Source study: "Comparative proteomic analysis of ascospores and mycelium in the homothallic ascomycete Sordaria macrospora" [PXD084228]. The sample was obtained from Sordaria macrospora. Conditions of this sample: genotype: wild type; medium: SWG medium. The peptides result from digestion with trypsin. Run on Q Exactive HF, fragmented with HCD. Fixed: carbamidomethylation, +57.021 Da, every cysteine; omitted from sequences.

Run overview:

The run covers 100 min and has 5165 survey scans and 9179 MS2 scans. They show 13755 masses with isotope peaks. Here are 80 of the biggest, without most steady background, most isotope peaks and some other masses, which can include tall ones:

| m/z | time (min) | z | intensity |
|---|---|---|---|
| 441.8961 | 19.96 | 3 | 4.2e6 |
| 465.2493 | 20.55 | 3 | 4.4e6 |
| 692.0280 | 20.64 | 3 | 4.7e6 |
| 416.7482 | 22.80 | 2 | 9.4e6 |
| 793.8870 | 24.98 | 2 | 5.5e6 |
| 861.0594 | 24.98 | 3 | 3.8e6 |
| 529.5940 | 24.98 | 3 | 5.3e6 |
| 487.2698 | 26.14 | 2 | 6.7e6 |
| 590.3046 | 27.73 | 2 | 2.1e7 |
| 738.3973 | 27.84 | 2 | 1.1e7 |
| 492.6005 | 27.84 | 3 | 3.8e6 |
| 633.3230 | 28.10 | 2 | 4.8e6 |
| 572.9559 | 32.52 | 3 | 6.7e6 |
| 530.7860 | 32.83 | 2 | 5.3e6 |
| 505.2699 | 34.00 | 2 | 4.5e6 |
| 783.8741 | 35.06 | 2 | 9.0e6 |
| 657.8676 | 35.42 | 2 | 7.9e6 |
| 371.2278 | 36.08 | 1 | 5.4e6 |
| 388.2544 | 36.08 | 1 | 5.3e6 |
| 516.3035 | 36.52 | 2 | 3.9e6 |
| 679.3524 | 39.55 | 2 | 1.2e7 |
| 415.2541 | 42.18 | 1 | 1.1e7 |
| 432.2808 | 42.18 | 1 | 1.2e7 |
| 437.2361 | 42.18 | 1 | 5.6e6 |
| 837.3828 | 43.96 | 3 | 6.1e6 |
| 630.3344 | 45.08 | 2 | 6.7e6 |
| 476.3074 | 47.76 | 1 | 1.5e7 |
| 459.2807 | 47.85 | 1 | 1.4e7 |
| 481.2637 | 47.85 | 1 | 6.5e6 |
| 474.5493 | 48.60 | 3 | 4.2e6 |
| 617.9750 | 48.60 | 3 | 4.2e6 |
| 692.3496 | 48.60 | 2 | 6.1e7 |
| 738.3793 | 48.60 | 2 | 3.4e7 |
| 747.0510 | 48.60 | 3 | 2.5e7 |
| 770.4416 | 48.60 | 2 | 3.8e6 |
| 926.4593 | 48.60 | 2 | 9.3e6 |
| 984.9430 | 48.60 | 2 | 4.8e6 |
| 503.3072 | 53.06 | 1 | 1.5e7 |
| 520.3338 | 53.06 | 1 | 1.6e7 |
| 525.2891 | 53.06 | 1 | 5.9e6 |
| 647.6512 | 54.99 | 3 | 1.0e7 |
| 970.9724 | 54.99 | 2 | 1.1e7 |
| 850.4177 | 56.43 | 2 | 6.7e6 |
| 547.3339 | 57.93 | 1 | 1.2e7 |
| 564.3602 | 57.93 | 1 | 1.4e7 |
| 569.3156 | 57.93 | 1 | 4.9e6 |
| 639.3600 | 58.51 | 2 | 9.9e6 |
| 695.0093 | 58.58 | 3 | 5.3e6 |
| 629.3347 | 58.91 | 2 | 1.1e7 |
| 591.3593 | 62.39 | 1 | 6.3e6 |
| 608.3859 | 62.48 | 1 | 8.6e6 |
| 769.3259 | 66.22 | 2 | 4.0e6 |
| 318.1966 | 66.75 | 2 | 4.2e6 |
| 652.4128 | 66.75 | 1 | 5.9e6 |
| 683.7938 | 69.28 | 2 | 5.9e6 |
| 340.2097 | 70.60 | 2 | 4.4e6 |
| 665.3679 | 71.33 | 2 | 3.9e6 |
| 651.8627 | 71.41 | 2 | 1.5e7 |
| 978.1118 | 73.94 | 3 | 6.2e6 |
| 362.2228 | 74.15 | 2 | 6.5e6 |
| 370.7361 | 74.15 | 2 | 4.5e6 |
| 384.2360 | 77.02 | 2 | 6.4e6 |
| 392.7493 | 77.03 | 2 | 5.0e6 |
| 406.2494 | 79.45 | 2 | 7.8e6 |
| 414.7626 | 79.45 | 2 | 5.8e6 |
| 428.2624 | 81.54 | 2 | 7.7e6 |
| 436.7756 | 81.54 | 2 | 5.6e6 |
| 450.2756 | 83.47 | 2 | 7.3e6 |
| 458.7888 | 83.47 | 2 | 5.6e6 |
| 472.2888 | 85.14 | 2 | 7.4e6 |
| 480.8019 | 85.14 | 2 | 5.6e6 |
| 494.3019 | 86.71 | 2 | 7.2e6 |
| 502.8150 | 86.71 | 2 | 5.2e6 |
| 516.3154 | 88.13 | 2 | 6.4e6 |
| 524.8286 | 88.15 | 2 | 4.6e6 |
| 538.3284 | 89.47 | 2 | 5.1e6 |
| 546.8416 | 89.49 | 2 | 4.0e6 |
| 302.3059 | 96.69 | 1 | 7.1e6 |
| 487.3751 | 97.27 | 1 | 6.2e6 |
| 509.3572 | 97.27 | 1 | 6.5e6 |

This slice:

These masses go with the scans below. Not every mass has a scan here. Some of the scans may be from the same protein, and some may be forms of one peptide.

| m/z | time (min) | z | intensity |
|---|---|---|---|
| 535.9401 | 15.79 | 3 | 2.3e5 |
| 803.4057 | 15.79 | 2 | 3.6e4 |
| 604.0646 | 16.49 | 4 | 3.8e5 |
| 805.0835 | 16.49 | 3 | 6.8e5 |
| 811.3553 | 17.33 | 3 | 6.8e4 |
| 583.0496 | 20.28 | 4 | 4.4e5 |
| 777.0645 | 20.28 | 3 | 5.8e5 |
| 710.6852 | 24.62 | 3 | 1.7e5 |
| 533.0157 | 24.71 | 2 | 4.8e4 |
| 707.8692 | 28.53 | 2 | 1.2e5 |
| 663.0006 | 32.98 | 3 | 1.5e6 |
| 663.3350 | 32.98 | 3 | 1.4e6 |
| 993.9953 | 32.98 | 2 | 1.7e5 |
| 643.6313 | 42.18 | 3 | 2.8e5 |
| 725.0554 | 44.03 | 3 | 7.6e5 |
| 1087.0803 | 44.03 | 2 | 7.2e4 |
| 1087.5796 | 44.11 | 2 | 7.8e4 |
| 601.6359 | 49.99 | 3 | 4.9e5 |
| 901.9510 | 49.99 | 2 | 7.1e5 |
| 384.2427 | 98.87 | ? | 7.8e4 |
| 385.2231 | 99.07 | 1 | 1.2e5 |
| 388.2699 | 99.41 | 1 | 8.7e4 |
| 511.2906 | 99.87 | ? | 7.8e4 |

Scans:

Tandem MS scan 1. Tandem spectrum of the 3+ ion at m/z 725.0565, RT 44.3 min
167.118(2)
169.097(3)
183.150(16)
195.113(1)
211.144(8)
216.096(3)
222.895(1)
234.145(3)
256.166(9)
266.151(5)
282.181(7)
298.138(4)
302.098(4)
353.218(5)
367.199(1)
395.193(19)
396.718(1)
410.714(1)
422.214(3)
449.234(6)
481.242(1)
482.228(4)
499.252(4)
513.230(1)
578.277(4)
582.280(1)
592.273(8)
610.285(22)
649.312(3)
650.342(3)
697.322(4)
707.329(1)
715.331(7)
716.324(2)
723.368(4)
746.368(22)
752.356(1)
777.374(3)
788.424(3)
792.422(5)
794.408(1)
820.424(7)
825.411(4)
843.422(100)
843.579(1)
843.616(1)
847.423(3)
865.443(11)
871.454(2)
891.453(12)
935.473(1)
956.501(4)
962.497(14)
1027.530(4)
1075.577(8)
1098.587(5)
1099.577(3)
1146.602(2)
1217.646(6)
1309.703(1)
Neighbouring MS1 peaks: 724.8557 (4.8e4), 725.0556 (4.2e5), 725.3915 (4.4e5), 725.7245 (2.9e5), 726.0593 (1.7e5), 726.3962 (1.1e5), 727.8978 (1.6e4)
Candidates:
#1 AALPPAESQPIAALPPAESQSK (confidence 99%)
Source protein: Uncharacterized protein (SMACR_06091, A0A8S8ZSS7)
Ions assigned: 167.118 = PP-CO internal, 169.097 = PA internal, 183.150 = LP-CO internal, 195.113 = PP internal, 211.144 = LP internal, 216.096 = SQ internal, 234.145 = y2, 256.166 = b3, 266.151 = PPA internal, 282.181 = ALP internal, 298.138 = PAE internal, 353.218 = b4, 395.193 = PPAE internal, 422.214 = y8 2+, 449.234 = y4, 513.230 = PAESQ internal, 578.277 = y5, 610.285 = PPAESQ internal, 649.312 = y6, 650.342 = b7, 746.368 = y7, 825.411 = y8-H2O, 843.422 = y8, 847.423 = b9-H2O, 865.443 = b9, 956.501 = y9, 962.497 = b10, 1027.530 = y10, 1075.577 = b11, 1098.587 = y11, 1146.602 = b12, 1217.646 = b13

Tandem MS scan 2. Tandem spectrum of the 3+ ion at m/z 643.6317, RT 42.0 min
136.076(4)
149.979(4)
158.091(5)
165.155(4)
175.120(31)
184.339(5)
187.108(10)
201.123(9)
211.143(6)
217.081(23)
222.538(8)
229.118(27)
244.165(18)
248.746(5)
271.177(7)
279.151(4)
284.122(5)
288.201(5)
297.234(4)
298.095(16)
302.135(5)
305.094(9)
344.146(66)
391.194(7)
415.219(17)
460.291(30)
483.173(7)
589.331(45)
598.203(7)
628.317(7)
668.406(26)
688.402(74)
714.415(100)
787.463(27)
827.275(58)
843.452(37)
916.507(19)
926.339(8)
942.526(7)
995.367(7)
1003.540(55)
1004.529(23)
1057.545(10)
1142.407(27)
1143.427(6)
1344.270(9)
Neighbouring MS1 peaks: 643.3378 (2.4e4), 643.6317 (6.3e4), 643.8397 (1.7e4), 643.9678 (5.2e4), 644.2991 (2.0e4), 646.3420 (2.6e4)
Candidates:
#1 HCGQDNDVSEVVETALR (confidence 99%)
Source protein: Uncharacterized protein (SMACR_06091, A0A8S8ZSS7)
Ions assigned: 158.091 = y1-NH3, 175.120 = y1, 187.108 = VS internal, 201.123 = EV-CO internal, 217.081 = SE internal, 229.118 = EV internal, 271.177 = y2-NH3, 284.122 = DVS-H2O internal, 288.201 = y2, 298.095 = b2, 302.135 = DVS internal, 415.219 = VSEV internal, 460.291 = y4, 483.173 = b4, 589.331 = y5, 598.203 = b5, 688.402 = y6, 787.463 = y7, 827.275 = b7, 916.507 = y8, 926.339 = b8, 995.367 = b9-H2O, 1003.540 = y9, 1142.407 = b10

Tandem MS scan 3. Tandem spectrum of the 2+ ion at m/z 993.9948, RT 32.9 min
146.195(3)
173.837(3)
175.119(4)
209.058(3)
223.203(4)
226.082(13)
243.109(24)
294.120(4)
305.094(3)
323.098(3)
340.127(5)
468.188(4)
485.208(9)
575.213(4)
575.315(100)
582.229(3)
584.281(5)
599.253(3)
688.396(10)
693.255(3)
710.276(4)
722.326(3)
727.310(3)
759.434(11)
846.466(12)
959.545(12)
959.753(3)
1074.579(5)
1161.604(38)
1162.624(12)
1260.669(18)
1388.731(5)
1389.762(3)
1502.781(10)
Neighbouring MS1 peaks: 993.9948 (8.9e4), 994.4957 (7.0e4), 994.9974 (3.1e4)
Candidates:
#1 NQNQNQVSDLSAIPTTTR (confidence 99%)
Source protein: Uncharacterized protein (SMACR_06091, A0A8S8ZSS7)
Ions assigned: 175.119 = y1, 226.082 = b2-NH3, 243.109 = b2, 340.127 = b3-NH3, 468.188 = b4-NH3, 485.208 = b4, 575.315 = y5, 582.229 = b5-NH3, 599.253 = b5, 688.396 = y6, 710.276 = b6-NH3, 727.310 = b6, 759.434 = y7, 846.466 = y8, 959.545 = y9, 1074.579 = y10, 1161.604 = y11, 1260.669 = y12, 1388.731 = y13, 1502.781 = y14

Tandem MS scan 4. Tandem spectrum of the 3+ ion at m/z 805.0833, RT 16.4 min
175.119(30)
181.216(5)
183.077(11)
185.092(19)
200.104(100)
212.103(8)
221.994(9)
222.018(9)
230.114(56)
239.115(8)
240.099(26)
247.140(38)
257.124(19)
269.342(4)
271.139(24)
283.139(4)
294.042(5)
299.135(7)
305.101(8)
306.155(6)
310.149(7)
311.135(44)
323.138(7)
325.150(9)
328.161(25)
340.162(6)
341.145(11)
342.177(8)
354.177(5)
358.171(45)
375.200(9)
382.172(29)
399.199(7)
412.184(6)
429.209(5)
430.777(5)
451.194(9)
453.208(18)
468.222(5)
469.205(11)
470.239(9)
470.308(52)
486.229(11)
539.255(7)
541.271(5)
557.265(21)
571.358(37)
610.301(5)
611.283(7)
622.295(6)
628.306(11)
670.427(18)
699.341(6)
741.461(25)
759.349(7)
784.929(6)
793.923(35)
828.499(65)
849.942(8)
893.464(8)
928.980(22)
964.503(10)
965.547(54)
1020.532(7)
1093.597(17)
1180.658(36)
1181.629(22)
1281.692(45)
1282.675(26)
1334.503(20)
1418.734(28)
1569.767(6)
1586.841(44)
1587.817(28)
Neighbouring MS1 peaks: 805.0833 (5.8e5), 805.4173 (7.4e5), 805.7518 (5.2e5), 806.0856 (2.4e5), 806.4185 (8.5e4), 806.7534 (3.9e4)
Candidates:
#1 SAAQQAAAQPAHTSQHSAVTPVVR (confidence 99%)
Source protein: Uncharacterized protein (SMACR_06091, A0A8S8ZSS7)
Ions assigned: 175.119 = y1, 200.104 = AQ internal, 212.103 = b3-H2O, 230.114 = b3, 239.115 = HT internal, 257.124 = QQ internal, 271.139 = AAQ internal, 306.155 = PAH internal, 310.149 = AHT internal, 328.161 = AQQ internal, 340.162 = b4-H2O, 341.145 = b4-NH3, 342.177 = QAAA internal, 358.171 = b4, 399.199 = AAQQ internal, 468.222 = b5-H2O, 469.205 = b5-NH3, 470.308 = y4, 486.229 = b5, 539.255 = b6-H2O, 557.265 = b6, 571.358 = y5, 610.301 = b7-H2O, 611.283 = b7-NH3, 622.295 = PAHTSQ internal, 628.306 = b7, 670.427 = y6, 699.341 = b8, 741.461 = y7, 784.929 = y15-H2O 2+, 793.923 = y15 2+, 828.499 = y8, 893.464 = y17 2+, 928.980 = y18 2+, 964.503 = y19 2+, 965.547 = y9, 1093.597 = y10, 1180.658 = y11, 1281.692 = y12, 1418.734 = y13, 1586.841 = y15

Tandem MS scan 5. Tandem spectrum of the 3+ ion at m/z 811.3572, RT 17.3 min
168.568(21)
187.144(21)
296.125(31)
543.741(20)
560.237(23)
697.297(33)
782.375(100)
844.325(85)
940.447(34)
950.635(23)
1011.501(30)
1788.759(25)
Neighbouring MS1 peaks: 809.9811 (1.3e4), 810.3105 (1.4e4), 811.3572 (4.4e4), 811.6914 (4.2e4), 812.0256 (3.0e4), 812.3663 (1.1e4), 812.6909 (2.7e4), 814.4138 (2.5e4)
Candidates:
#1 HM(ox)SPEVM(ox)PDTYTASAPGHSGAEK (confidence 60%)
Source protein: Uncharacterized protein (SMACR_06091, A0A8S8ZSS7), if the peptide is right
Ions assigned: 697.297 = b6, 782.375 = y8, 844.325 = b7, 940.447 = y10, 1011.501 = y11

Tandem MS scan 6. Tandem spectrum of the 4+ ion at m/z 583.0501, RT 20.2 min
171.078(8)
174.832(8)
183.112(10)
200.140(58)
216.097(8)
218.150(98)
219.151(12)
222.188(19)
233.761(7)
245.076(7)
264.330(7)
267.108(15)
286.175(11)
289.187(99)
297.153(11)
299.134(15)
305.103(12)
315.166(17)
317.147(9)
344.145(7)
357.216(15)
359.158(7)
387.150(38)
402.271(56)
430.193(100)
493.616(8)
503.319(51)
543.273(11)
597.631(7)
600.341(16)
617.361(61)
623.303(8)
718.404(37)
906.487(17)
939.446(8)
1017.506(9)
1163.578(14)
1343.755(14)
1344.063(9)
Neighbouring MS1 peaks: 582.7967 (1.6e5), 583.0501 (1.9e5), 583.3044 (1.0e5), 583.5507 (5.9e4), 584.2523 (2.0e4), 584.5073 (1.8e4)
Candidates:
#1 AKDDIKDEIHEQSTTNTLAAK via the M+1 peak (confidence 99%)
Source protein: Uncharacterized protein (SMACR_06091, A0A8S8ZSS7)
Ions assigned: 183.112 = b2-NH3, 200.140 = b2, 216.097 = QS internal, 218.150 = y2, 219.151 = y2 iso1, 245.076 = DE internal, 267.108 = HE internal, 286.175 = TLA internal, 289.187 = y3, 297.153 = b3-H2O, 299.134 = QST-H2O internal, 315.166 = b3, 317.147 = QST internal, 344.145 = DDI internal, 357.216 = DIK internal, 359.158 = KDD internal, 402.271 = y4, 430.193 = b4, 503.319 = y5, 543.273 = b5, 600.341 = y6-NH3, 617.361 = y6, 718.404 = y7, 906.487 = y9, 1163.578 = y11

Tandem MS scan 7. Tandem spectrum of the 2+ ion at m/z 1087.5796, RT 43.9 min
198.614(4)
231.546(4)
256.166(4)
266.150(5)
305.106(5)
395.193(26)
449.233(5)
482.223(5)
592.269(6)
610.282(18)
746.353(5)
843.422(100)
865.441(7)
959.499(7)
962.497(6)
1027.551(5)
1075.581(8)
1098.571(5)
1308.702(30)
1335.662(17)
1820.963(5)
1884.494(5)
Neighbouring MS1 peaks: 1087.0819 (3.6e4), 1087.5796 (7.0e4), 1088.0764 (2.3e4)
Candidates:
#1 AALPPAESQPIAALPPAESQSK via the M+1 peak (confidence 90%)
Source protein: Uncharacterized protein (SMACR_06091, A0A8S8ZSS7)
Ions assigned: 256.166 = b3, 266.150 = PPA internal, 395.193 = PPAE internal, 449.233 = y4, 482.223 = PPAES internal, 610.282 = PPAESQ internal, 746.353 = y7, 843.422 = y8, 865.441 = b9, 959.499 = y19 2+, 962.497 = b10, 1027.551 = y10, 1075.581 = b11, 1098.571 = y11, 1308.702 = y13, 1820.963 = y18

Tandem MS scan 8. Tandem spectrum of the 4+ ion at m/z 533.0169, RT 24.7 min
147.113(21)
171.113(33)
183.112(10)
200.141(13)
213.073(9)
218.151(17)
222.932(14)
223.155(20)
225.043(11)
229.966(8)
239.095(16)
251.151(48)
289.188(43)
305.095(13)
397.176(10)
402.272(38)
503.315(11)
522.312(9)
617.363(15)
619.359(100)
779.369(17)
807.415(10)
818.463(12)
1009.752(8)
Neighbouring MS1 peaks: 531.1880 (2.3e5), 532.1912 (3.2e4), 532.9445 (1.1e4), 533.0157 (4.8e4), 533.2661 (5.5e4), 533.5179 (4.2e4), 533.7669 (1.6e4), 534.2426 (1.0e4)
Candidates:
#1 DDIKDEIHEQSTTNTLAAK (confidence 90%)
Source protein: Uncharacterized protein (SMACR_06091, A0A8S8ZSS7)
Ions assigned: 147.113 = y1, 200.141 = y2-H2O, 218.151 = y2, 289.188 = y3, 402.272 = y4, 503.315 = y5, 617.363 = y6

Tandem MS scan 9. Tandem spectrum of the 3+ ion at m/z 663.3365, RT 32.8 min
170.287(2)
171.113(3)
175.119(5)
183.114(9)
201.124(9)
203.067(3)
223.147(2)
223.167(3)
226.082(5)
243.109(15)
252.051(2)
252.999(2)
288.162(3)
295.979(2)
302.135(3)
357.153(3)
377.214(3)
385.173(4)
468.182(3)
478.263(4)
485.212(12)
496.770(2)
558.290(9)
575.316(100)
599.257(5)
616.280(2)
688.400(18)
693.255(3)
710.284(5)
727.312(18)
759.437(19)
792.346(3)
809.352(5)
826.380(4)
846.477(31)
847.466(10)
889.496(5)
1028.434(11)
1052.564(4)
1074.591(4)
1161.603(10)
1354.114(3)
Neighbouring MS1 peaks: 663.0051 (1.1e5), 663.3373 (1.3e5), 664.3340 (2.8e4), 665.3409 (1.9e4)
Candidates:
#1 NQNQNQVSDLSAIPTTTR via the M+1 peak (confidence 99%)
Source protein: Uncharacterized protein (SMACR_06091, A0A8S8ZSS7)
Ions assigned: 175.119 = y1, 183.114 = LS-H2O internal, 201.124 = LS internal, 203.067 = SD internal, 226.082 = b2-NH3, 243.109 = b2, 288.162 = y5 2+, 302.135 = VSD internal, 357.153 = b3, 377.214 = y3, 468.182 = b4-NH3, 478.263 = y4, 485.212 = b4, 558.290 = y5-NH3, 575.316 = y5, 599.257 = b5, 688.400 = y6, 710.284 = b6-NH3, 727.312 = b6, 759.437 = y7, 809.352 = b7-NH3, 826.380 = b7, 846.477 = y8, 1028.434 = b9, 1074.591 = y10, 1161.603 = y11

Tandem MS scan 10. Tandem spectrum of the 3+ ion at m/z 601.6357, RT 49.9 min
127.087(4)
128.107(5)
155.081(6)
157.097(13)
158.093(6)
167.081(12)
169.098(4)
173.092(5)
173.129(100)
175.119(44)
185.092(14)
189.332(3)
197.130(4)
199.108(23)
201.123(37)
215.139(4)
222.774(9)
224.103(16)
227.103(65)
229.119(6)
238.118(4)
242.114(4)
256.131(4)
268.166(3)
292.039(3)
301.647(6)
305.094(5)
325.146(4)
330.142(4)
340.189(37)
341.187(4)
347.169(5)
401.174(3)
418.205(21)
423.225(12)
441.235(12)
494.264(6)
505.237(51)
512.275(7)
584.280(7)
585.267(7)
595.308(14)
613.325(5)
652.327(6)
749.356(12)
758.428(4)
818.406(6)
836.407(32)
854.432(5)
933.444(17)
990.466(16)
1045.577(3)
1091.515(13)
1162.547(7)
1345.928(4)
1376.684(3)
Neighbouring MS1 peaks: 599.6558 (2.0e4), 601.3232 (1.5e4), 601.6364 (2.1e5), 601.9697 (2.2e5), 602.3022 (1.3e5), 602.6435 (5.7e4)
Candidates:
#1 SIPELTATGPSFPSAGDR (confidence 99%)
Source protein: Uncharacterized protein (SMACR_06091, A0A8S8ZSS7)
Ions assigned: 127.087 = GP-CO internal, 155.081 = GP internal, 157.097 = PS-CO internal, 158.093 = y1-NH3, 167.081 = PS-H2O internal, 173.092 = TA internal, 173.129 = a2, 175.119 = y1, 185.092 = PS internal, 197.130 = LT-H2O internal, 199.108 = PE-CO internal, 201.123 = b2, 215.139 = LT internal, 224.103 = GPS-H2O internal, 227.103 = PE internal, 238.118 = TGP-H2O internal, 242.114 = GPS internal, 256.131 = TGP internal, 301.647 = y6 2+, 330.142 = y3-NH3, 340.189 = IPE internal, 347.169 = y3, 418.205 = y4, 441.235 = PELT internal, 505.237 = y5, 512.275 = PELTA internal, 584.280 = y6-H2O, 585.267 = y6-NH3, 749.356 = y7, 933.444 = y9, 990.466 = y10, 1091.515 = y11, 1162.547 = y12, 1376.684 = y14

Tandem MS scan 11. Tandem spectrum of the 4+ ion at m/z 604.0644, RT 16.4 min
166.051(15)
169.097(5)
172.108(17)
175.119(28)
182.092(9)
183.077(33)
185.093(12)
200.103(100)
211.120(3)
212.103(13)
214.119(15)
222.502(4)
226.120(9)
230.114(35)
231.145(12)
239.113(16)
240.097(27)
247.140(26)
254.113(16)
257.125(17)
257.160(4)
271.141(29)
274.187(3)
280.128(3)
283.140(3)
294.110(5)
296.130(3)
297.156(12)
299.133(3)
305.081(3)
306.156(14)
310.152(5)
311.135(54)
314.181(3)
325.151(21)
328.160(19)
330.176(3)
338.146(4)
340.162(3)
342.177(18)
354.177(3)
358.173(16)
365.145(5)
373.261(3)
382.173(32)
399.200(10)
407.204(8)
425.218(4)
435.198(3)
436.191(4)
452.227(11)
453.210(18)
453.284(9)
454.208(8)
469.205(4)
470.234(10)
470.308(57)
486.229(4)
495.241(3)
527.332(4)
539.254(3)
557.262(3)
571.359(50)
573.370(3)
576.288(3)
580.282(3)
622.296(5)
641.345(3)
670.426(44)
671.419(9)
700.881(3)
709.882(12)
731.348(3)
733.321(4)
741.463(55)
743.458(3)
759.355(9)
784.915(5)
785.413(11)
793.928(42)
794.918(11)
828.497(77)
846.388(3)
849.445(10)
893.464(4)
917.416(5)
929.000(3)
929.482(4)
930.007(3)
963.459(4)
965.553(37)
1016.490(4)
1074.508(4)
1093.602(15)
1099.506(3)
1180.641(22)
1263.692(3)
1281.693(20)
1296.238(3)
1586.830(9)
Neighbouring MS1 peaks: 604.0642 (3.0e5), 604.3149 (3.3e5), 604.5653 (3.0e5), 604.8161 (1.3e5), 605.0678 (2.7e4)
Same neutral mass as scan 4, in a different charge state and at about the same time. The peaks in common include that scan's y9, y10, y11, y12, y15, y15 2+, y17 2+ and y18 2+.
Candidates:
#1 SAAQQAAAQPAHTSQHSAVTPVVR (confidence 99%)
Source protein: Uncharacterized protein (SMACR_06091, A0A8S8ZSS7)
Ions assigned: 169.097 = PA internal, 172.108 = AQ-CO internal, 175.119 = y1, 200.103 = AQ internal, 211.120 = HT-CO internal, 212.103 = b3-H2O, 214.119 = AAA internal, 226.120 = QP internal, 230.114 = b3, 239.113 = HT internal, 257.125 = QQ internal, 257.160 = y2-NH3, 271.141 = AAQ internal, 274.187 = y2, 297.156 = AQP internal, 306.156 = PAH internal, 310.152 = AHT internal, 328.160 = AQQ internal, 330.176 = a4, 340.162 = b4-H2O, 342.177 = QAAA internal, 358.173 = b4, 373.261 = y3, 399.200 = AAQQ internal, 407.204 = PAHT internal, 453.284 = y4-NH3, 454.208 = HTSQ internal, 469.205 = b5-NH3, 470.308 = y4, 486.229 = b5, 539.254 = b6-H2O, 557.262 = b6, 571.359 = y5, 622.296 = PAHTSQ internal, 641.345 = y12 2+, 670.426 = y6, 700.881 = y13-H2O 2+, 709.882 = y13 2+, 741.463 = y7, 784.915 = y15-H2O 2+, 785.413 = y15-NH3 2+, 793.928 = y15 2+, 828.497 = y8, 849.445 = y16-NH3 2+, 893.464 = y17 2+, 929.000 = y18 2+, 963.459 = b20-H2O 2+, 965.553 = y9, 1093.602 = y10, 1180.641 = y11, 1263.692 = y12-H2O, 1281.693 = y12, 1586.830 = y15

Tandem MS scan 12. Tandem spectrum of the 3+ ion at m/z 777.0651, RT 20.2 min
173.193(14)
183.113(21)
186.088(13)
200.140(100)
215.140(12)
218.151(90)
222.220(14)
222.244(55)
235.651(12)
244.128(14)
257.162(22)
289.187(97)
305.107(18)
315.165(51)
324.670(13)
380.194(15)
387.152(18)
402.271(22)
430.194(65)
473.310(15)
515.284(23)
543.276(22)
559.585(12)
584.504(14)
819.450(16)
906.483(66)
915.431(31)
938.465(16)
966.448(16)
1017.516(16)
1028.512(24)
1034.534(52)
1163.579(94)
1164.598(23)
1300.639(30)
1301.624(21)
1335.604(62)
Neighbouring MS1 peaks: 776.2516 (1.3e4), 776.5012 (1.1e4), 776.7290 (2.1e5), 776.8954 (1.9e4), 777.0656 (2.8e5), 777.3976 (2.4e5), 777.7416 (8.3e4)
Candidates:
#1 AKDDIKDEIHEQSTTNTLAAK via the M+1 peak (confidence 99%)
Source protein: Uncharacterized protein (SMACR_06091, A0A8S8ZSS7)
Ions assigned: 183.113 = b2-NH3, 200.140 = b2, 215.140 = TL internal, 218.151 = y2, 244.128 = KD internal, 289.187 = y3, 315.165 = b3, 380.194 = EIH internal, 402.271 = y4, 430.194 = b4, 543.276 = b5, 819.450 = y8, 906.483 = y9, 915.431 = b8, 1017.516 = y10-NH3, 1028.512 = b9, 1034.534 = y10, 1163.579 = y11, 1300.639 = y12

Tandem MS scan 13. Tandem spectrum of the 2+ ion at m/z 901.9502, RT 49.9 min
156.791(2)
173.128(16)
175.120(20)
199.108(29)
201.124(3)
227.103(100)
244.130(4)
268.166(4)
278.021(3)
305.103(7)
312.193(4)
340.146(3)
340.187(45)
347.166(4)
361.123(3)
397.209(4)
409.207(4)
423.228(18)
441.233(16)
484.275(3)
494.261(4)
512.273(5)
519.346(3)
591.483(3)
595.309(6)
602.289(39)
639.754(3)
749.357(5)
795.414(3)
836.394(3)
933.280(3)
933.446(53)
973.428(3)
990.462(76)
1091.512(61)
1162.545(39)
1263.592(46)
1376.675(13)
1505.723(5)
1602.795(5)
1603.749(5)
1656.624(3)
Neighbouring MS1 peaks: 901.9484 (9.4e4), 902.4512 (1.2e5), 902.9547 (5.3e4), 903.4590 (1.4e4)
The same neutral mass as scan 10, in a different charge state and at about the same time. The peaks in common include scan 10's y1, y3, y7, y9, y10, y11, y12 and y14.
Candidates:
#1 SIPELTATGPSFPSAGDR (confidence 99%)
Source protein: Uncharacterized protein (SMACR_06091, A0A8S8ZSS7)
Ions assigned: 173.128 = a2, 175.120 = y1, 199.108 = PE-CO internal, 201.124 = b2, 227.103 = PE internal, 340.187 = IPE internal, 347.166 = y3, 409.207 = b4-H2O, 441.233 = PELT internal, 512.273 = PELTA internal, 602.289 = y6, 749.357 = y7, 795.414 = b8-H2O, 836.394 = y8, 933.446 = y9, 973.428 = y10-NH3, 990.462 = y10, 1091.512 = y11, 1162.545 = y12, 1263.592 = y13, 1376.675 = y14, 1505.723 = y15, 1602.795 = y16

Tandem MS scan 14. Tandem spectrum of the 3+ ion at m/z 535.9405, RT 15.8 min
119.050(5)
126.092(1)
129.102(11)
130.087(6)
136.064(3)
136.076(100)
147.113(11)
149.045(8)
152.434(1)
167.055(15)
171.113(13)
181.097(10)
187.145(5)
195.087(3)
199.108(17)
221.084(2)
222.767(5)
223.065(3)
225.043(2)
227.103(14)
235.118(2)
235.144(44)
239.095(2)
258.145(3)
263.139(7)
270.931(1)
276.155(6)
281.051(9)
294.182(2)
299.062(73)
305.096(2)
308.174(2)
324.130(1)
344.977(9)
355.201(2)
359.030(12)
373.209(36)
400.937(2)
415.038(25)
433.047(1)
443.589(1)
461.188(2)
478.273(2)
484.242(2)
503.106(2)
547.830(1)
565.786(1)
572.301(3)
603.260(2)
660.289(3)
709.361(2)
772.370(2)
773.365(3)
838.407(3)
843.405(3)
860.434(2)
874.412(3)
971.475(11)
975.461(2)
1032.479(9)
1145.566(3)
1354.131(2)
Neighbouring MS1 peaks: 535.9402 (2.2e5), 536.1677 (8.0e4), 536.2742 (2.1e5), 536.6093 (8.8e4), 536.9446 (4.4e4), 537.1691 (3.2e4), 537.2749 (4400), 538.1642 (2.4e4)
Candidates:
#1 VYPTIGHEHAQPEK (confidence 99%)
Source protein: Uncharacterized protein (SMACR_06091, A0A8S8ZSS7)
Ions assigned: 129.102 = y1-H2O, 130.087 = y1-NH3, 136.076 = imm. Y, 147.113 = y1, 171.113 = IG internal, 181.097 = PT-H2O internal, 195.087 = GH internal, 199.108 = PT internal, 227.103 = PE internal, 235.144 = a2, 258.145 = y2-H2O, 263.139 = b2, 276.155 = y2, 308.174 = IGH internal, 324.130 = GHE internal, 355.201 = y3-H2O, 373.209 = y3, 461.188 = GHEH internal, 484.242 = y4-NH3, 572.301 = y5, 709.361 = y6, 838.407 = y7, 975.461 = y8, 1032.479 = y9, 1145.566 = y10

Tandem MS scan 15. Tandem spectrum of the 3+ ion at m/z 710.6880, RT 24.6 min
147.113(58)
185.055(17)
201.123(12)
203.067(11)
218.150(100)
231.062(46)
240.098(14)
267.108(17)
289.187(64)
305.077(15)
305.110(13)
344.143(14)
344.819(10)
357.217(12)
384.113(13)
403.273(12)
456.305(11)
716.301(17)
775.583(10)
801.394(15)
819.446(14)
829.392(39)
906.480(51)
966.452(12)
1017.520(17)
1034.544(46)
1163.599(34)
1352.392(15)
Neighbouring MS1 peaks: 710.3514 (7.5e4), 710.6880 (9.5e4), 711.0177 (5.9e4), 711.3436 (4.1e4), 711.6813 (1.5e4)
Candidates:
#1 DDIKDEIHEQSTTNTLAAK via the M+1 peak (confidence 99%)
Source protein: Uncharacterized protein (SMACR_06091, A0A8S8ZSS7)
Ions assigned: 147.113 = y1, 201.123 = y2-NH3, 203.067 = a2, 218.150 = y2, 231.062 = b2, 267.108 = HE internal, 289.187 = y3, 344.143 = b3, 716.301 = b6, 801.394 = a7, 819.446 = y8, 829.392 = b7, 906.480 = y9, 966.452 = b8, 1017.520 = y10-NH3, 1034.544 = y10, 1163.599 = y11

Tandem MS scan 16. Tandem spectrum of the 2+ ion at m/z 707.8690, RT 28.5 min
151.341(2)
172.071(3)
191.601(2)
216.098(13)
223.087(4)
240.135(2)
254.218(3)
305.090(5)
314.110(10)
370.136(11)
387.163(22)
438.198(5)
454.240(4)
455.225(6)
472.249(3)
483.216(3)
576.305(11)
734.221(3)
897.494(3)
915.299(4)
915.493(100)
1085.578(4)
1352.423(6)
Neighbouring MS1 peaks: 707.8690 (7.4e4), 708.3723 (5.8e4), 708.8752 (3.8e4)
Candidates:
#1 TNNGIPLESGVTGR (confidence 90%)
Source protein: Uncharacterized protein (SMACR_06091, A0A8S8ZSS7)
Ions assigned: 172.071 = NG internal, 216.098 = b2, 370.136 = b4-NH3, 387.163 = b4, 472.249 = y5-NH3, 483.216 = b5-NH3, 576.305 = y6, 897.494 = y9-H2O, 915.493 = y9, 1085.578 = y11

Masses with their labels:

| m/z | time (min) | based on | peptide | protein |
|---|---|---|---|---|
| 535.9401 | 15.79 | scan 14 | VYPTIGHEHAQPEK | Uncharacterized protein (A0A8S8ZSS7) |
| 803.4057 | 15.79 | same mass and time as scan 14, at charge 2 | VYPTIGHEHAQPEK | Uncharacterized protein (A0A8S8ZSS7) |
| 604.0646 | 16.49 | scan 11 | SAAQQAAAQPAHTSQHSAVTPVVR | Uncharacterized protein (A0A8S8ZSS7) |
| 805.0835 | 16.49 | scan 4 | SAAQQAAAQPAHTSQHSAVTPVVR | Uncharacterized protein (A0A8S8ZSS7) |
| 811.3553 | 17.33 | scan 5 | HM(ox)SPEVM(ox)PDTYTASAPGHSGAEK (uncertain) | Uncharacterized protein (A0A8S8ZSS7), if the peptide is right |
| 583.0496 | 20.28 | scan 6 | AKDDIKDEIHEQSTTNTLAAK via the M+1 peak | Uncharacterized protein (A0A8S8ZSS7) |
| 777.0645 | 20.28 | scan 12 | AKDDIKDEIHEQSTTNTLAAK via the M+1 peak | Uncharacterized protein (A0A8S8ZSS7) |
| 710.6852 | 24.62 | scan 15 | DDIKDEIHEQSTTNTLAAK via the M+1 peak | Uncharacterized protein (A0A8S8ZSS7) |
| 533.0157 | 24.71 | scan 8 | DDIKDEIHEQSTTNTLAAK | Uncharacterized protein (A0A8S8ZSS7) |
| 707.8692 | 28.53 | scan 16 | TNNGIPLESGVTGR | Uncharacterized protein (A0A8S8ZSS7) |
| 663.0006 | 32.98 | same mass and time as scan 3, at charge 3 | NQNQNQVSDLSAIPTTTR | Uncharacterized protein (A0A8S8ZSS7) |
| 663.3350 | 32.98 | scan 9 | NQNQNQVSDLSAIPTTTR via the M+1 peak | Uncharacterized protein (A0A8S8ZSS7) |
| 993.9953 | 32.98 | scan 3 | NQNQNQVSDLSAIPTTTR | Uncharacterized protein (A0A8S8ZSS7) |
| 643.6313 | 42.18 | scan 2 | HCGQDNDVSEVVETALR | Uncharacterized protein (A0A8S8ZSS7) |
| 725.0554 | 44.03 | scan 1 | AALPPAESQPIAALPPAESQSK | Uncharacterized protein (A0A8S8ZSS7) |
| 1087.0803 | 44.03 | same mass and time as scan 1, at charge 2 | AALPPAESQPIAALPPAESQSK | Uncharacterized protein (A0A8S8ZSS7) |
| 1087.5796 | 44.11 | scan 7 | AALPPAESQPIAALPPAESQSK via the M+1 peak | Uncharacterized protein (A0A8S8ZSS7) |
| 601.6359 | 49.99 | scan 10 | SIPELTATGPSFPSAGDR | Uncharacterized protein (A0A8S8ZSS7) |
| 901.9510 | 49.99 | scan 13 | SIPELTATGPSFPSAGDR | Uncharacterized protein (A0A8S8ZSS7) |
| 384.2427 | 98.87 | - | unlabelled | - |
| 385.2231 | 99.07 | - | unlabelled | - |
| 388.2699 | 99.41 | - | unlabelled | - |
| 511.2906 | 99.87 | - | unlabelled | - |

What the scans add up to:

- Scans 1, 2, 3, 4, 6, 7, 8, 9, 10, 11, 12, 13, 14, 15 and 16: 9 peptides of Uncharacterized protein (SMACR_06091, A0A8S8ZSS7). These scans cover residues 544-588, 617-638, 657-674, 757-774, 824-851 and 972-988 of its 1006 residues. Scan 5 may belong here too.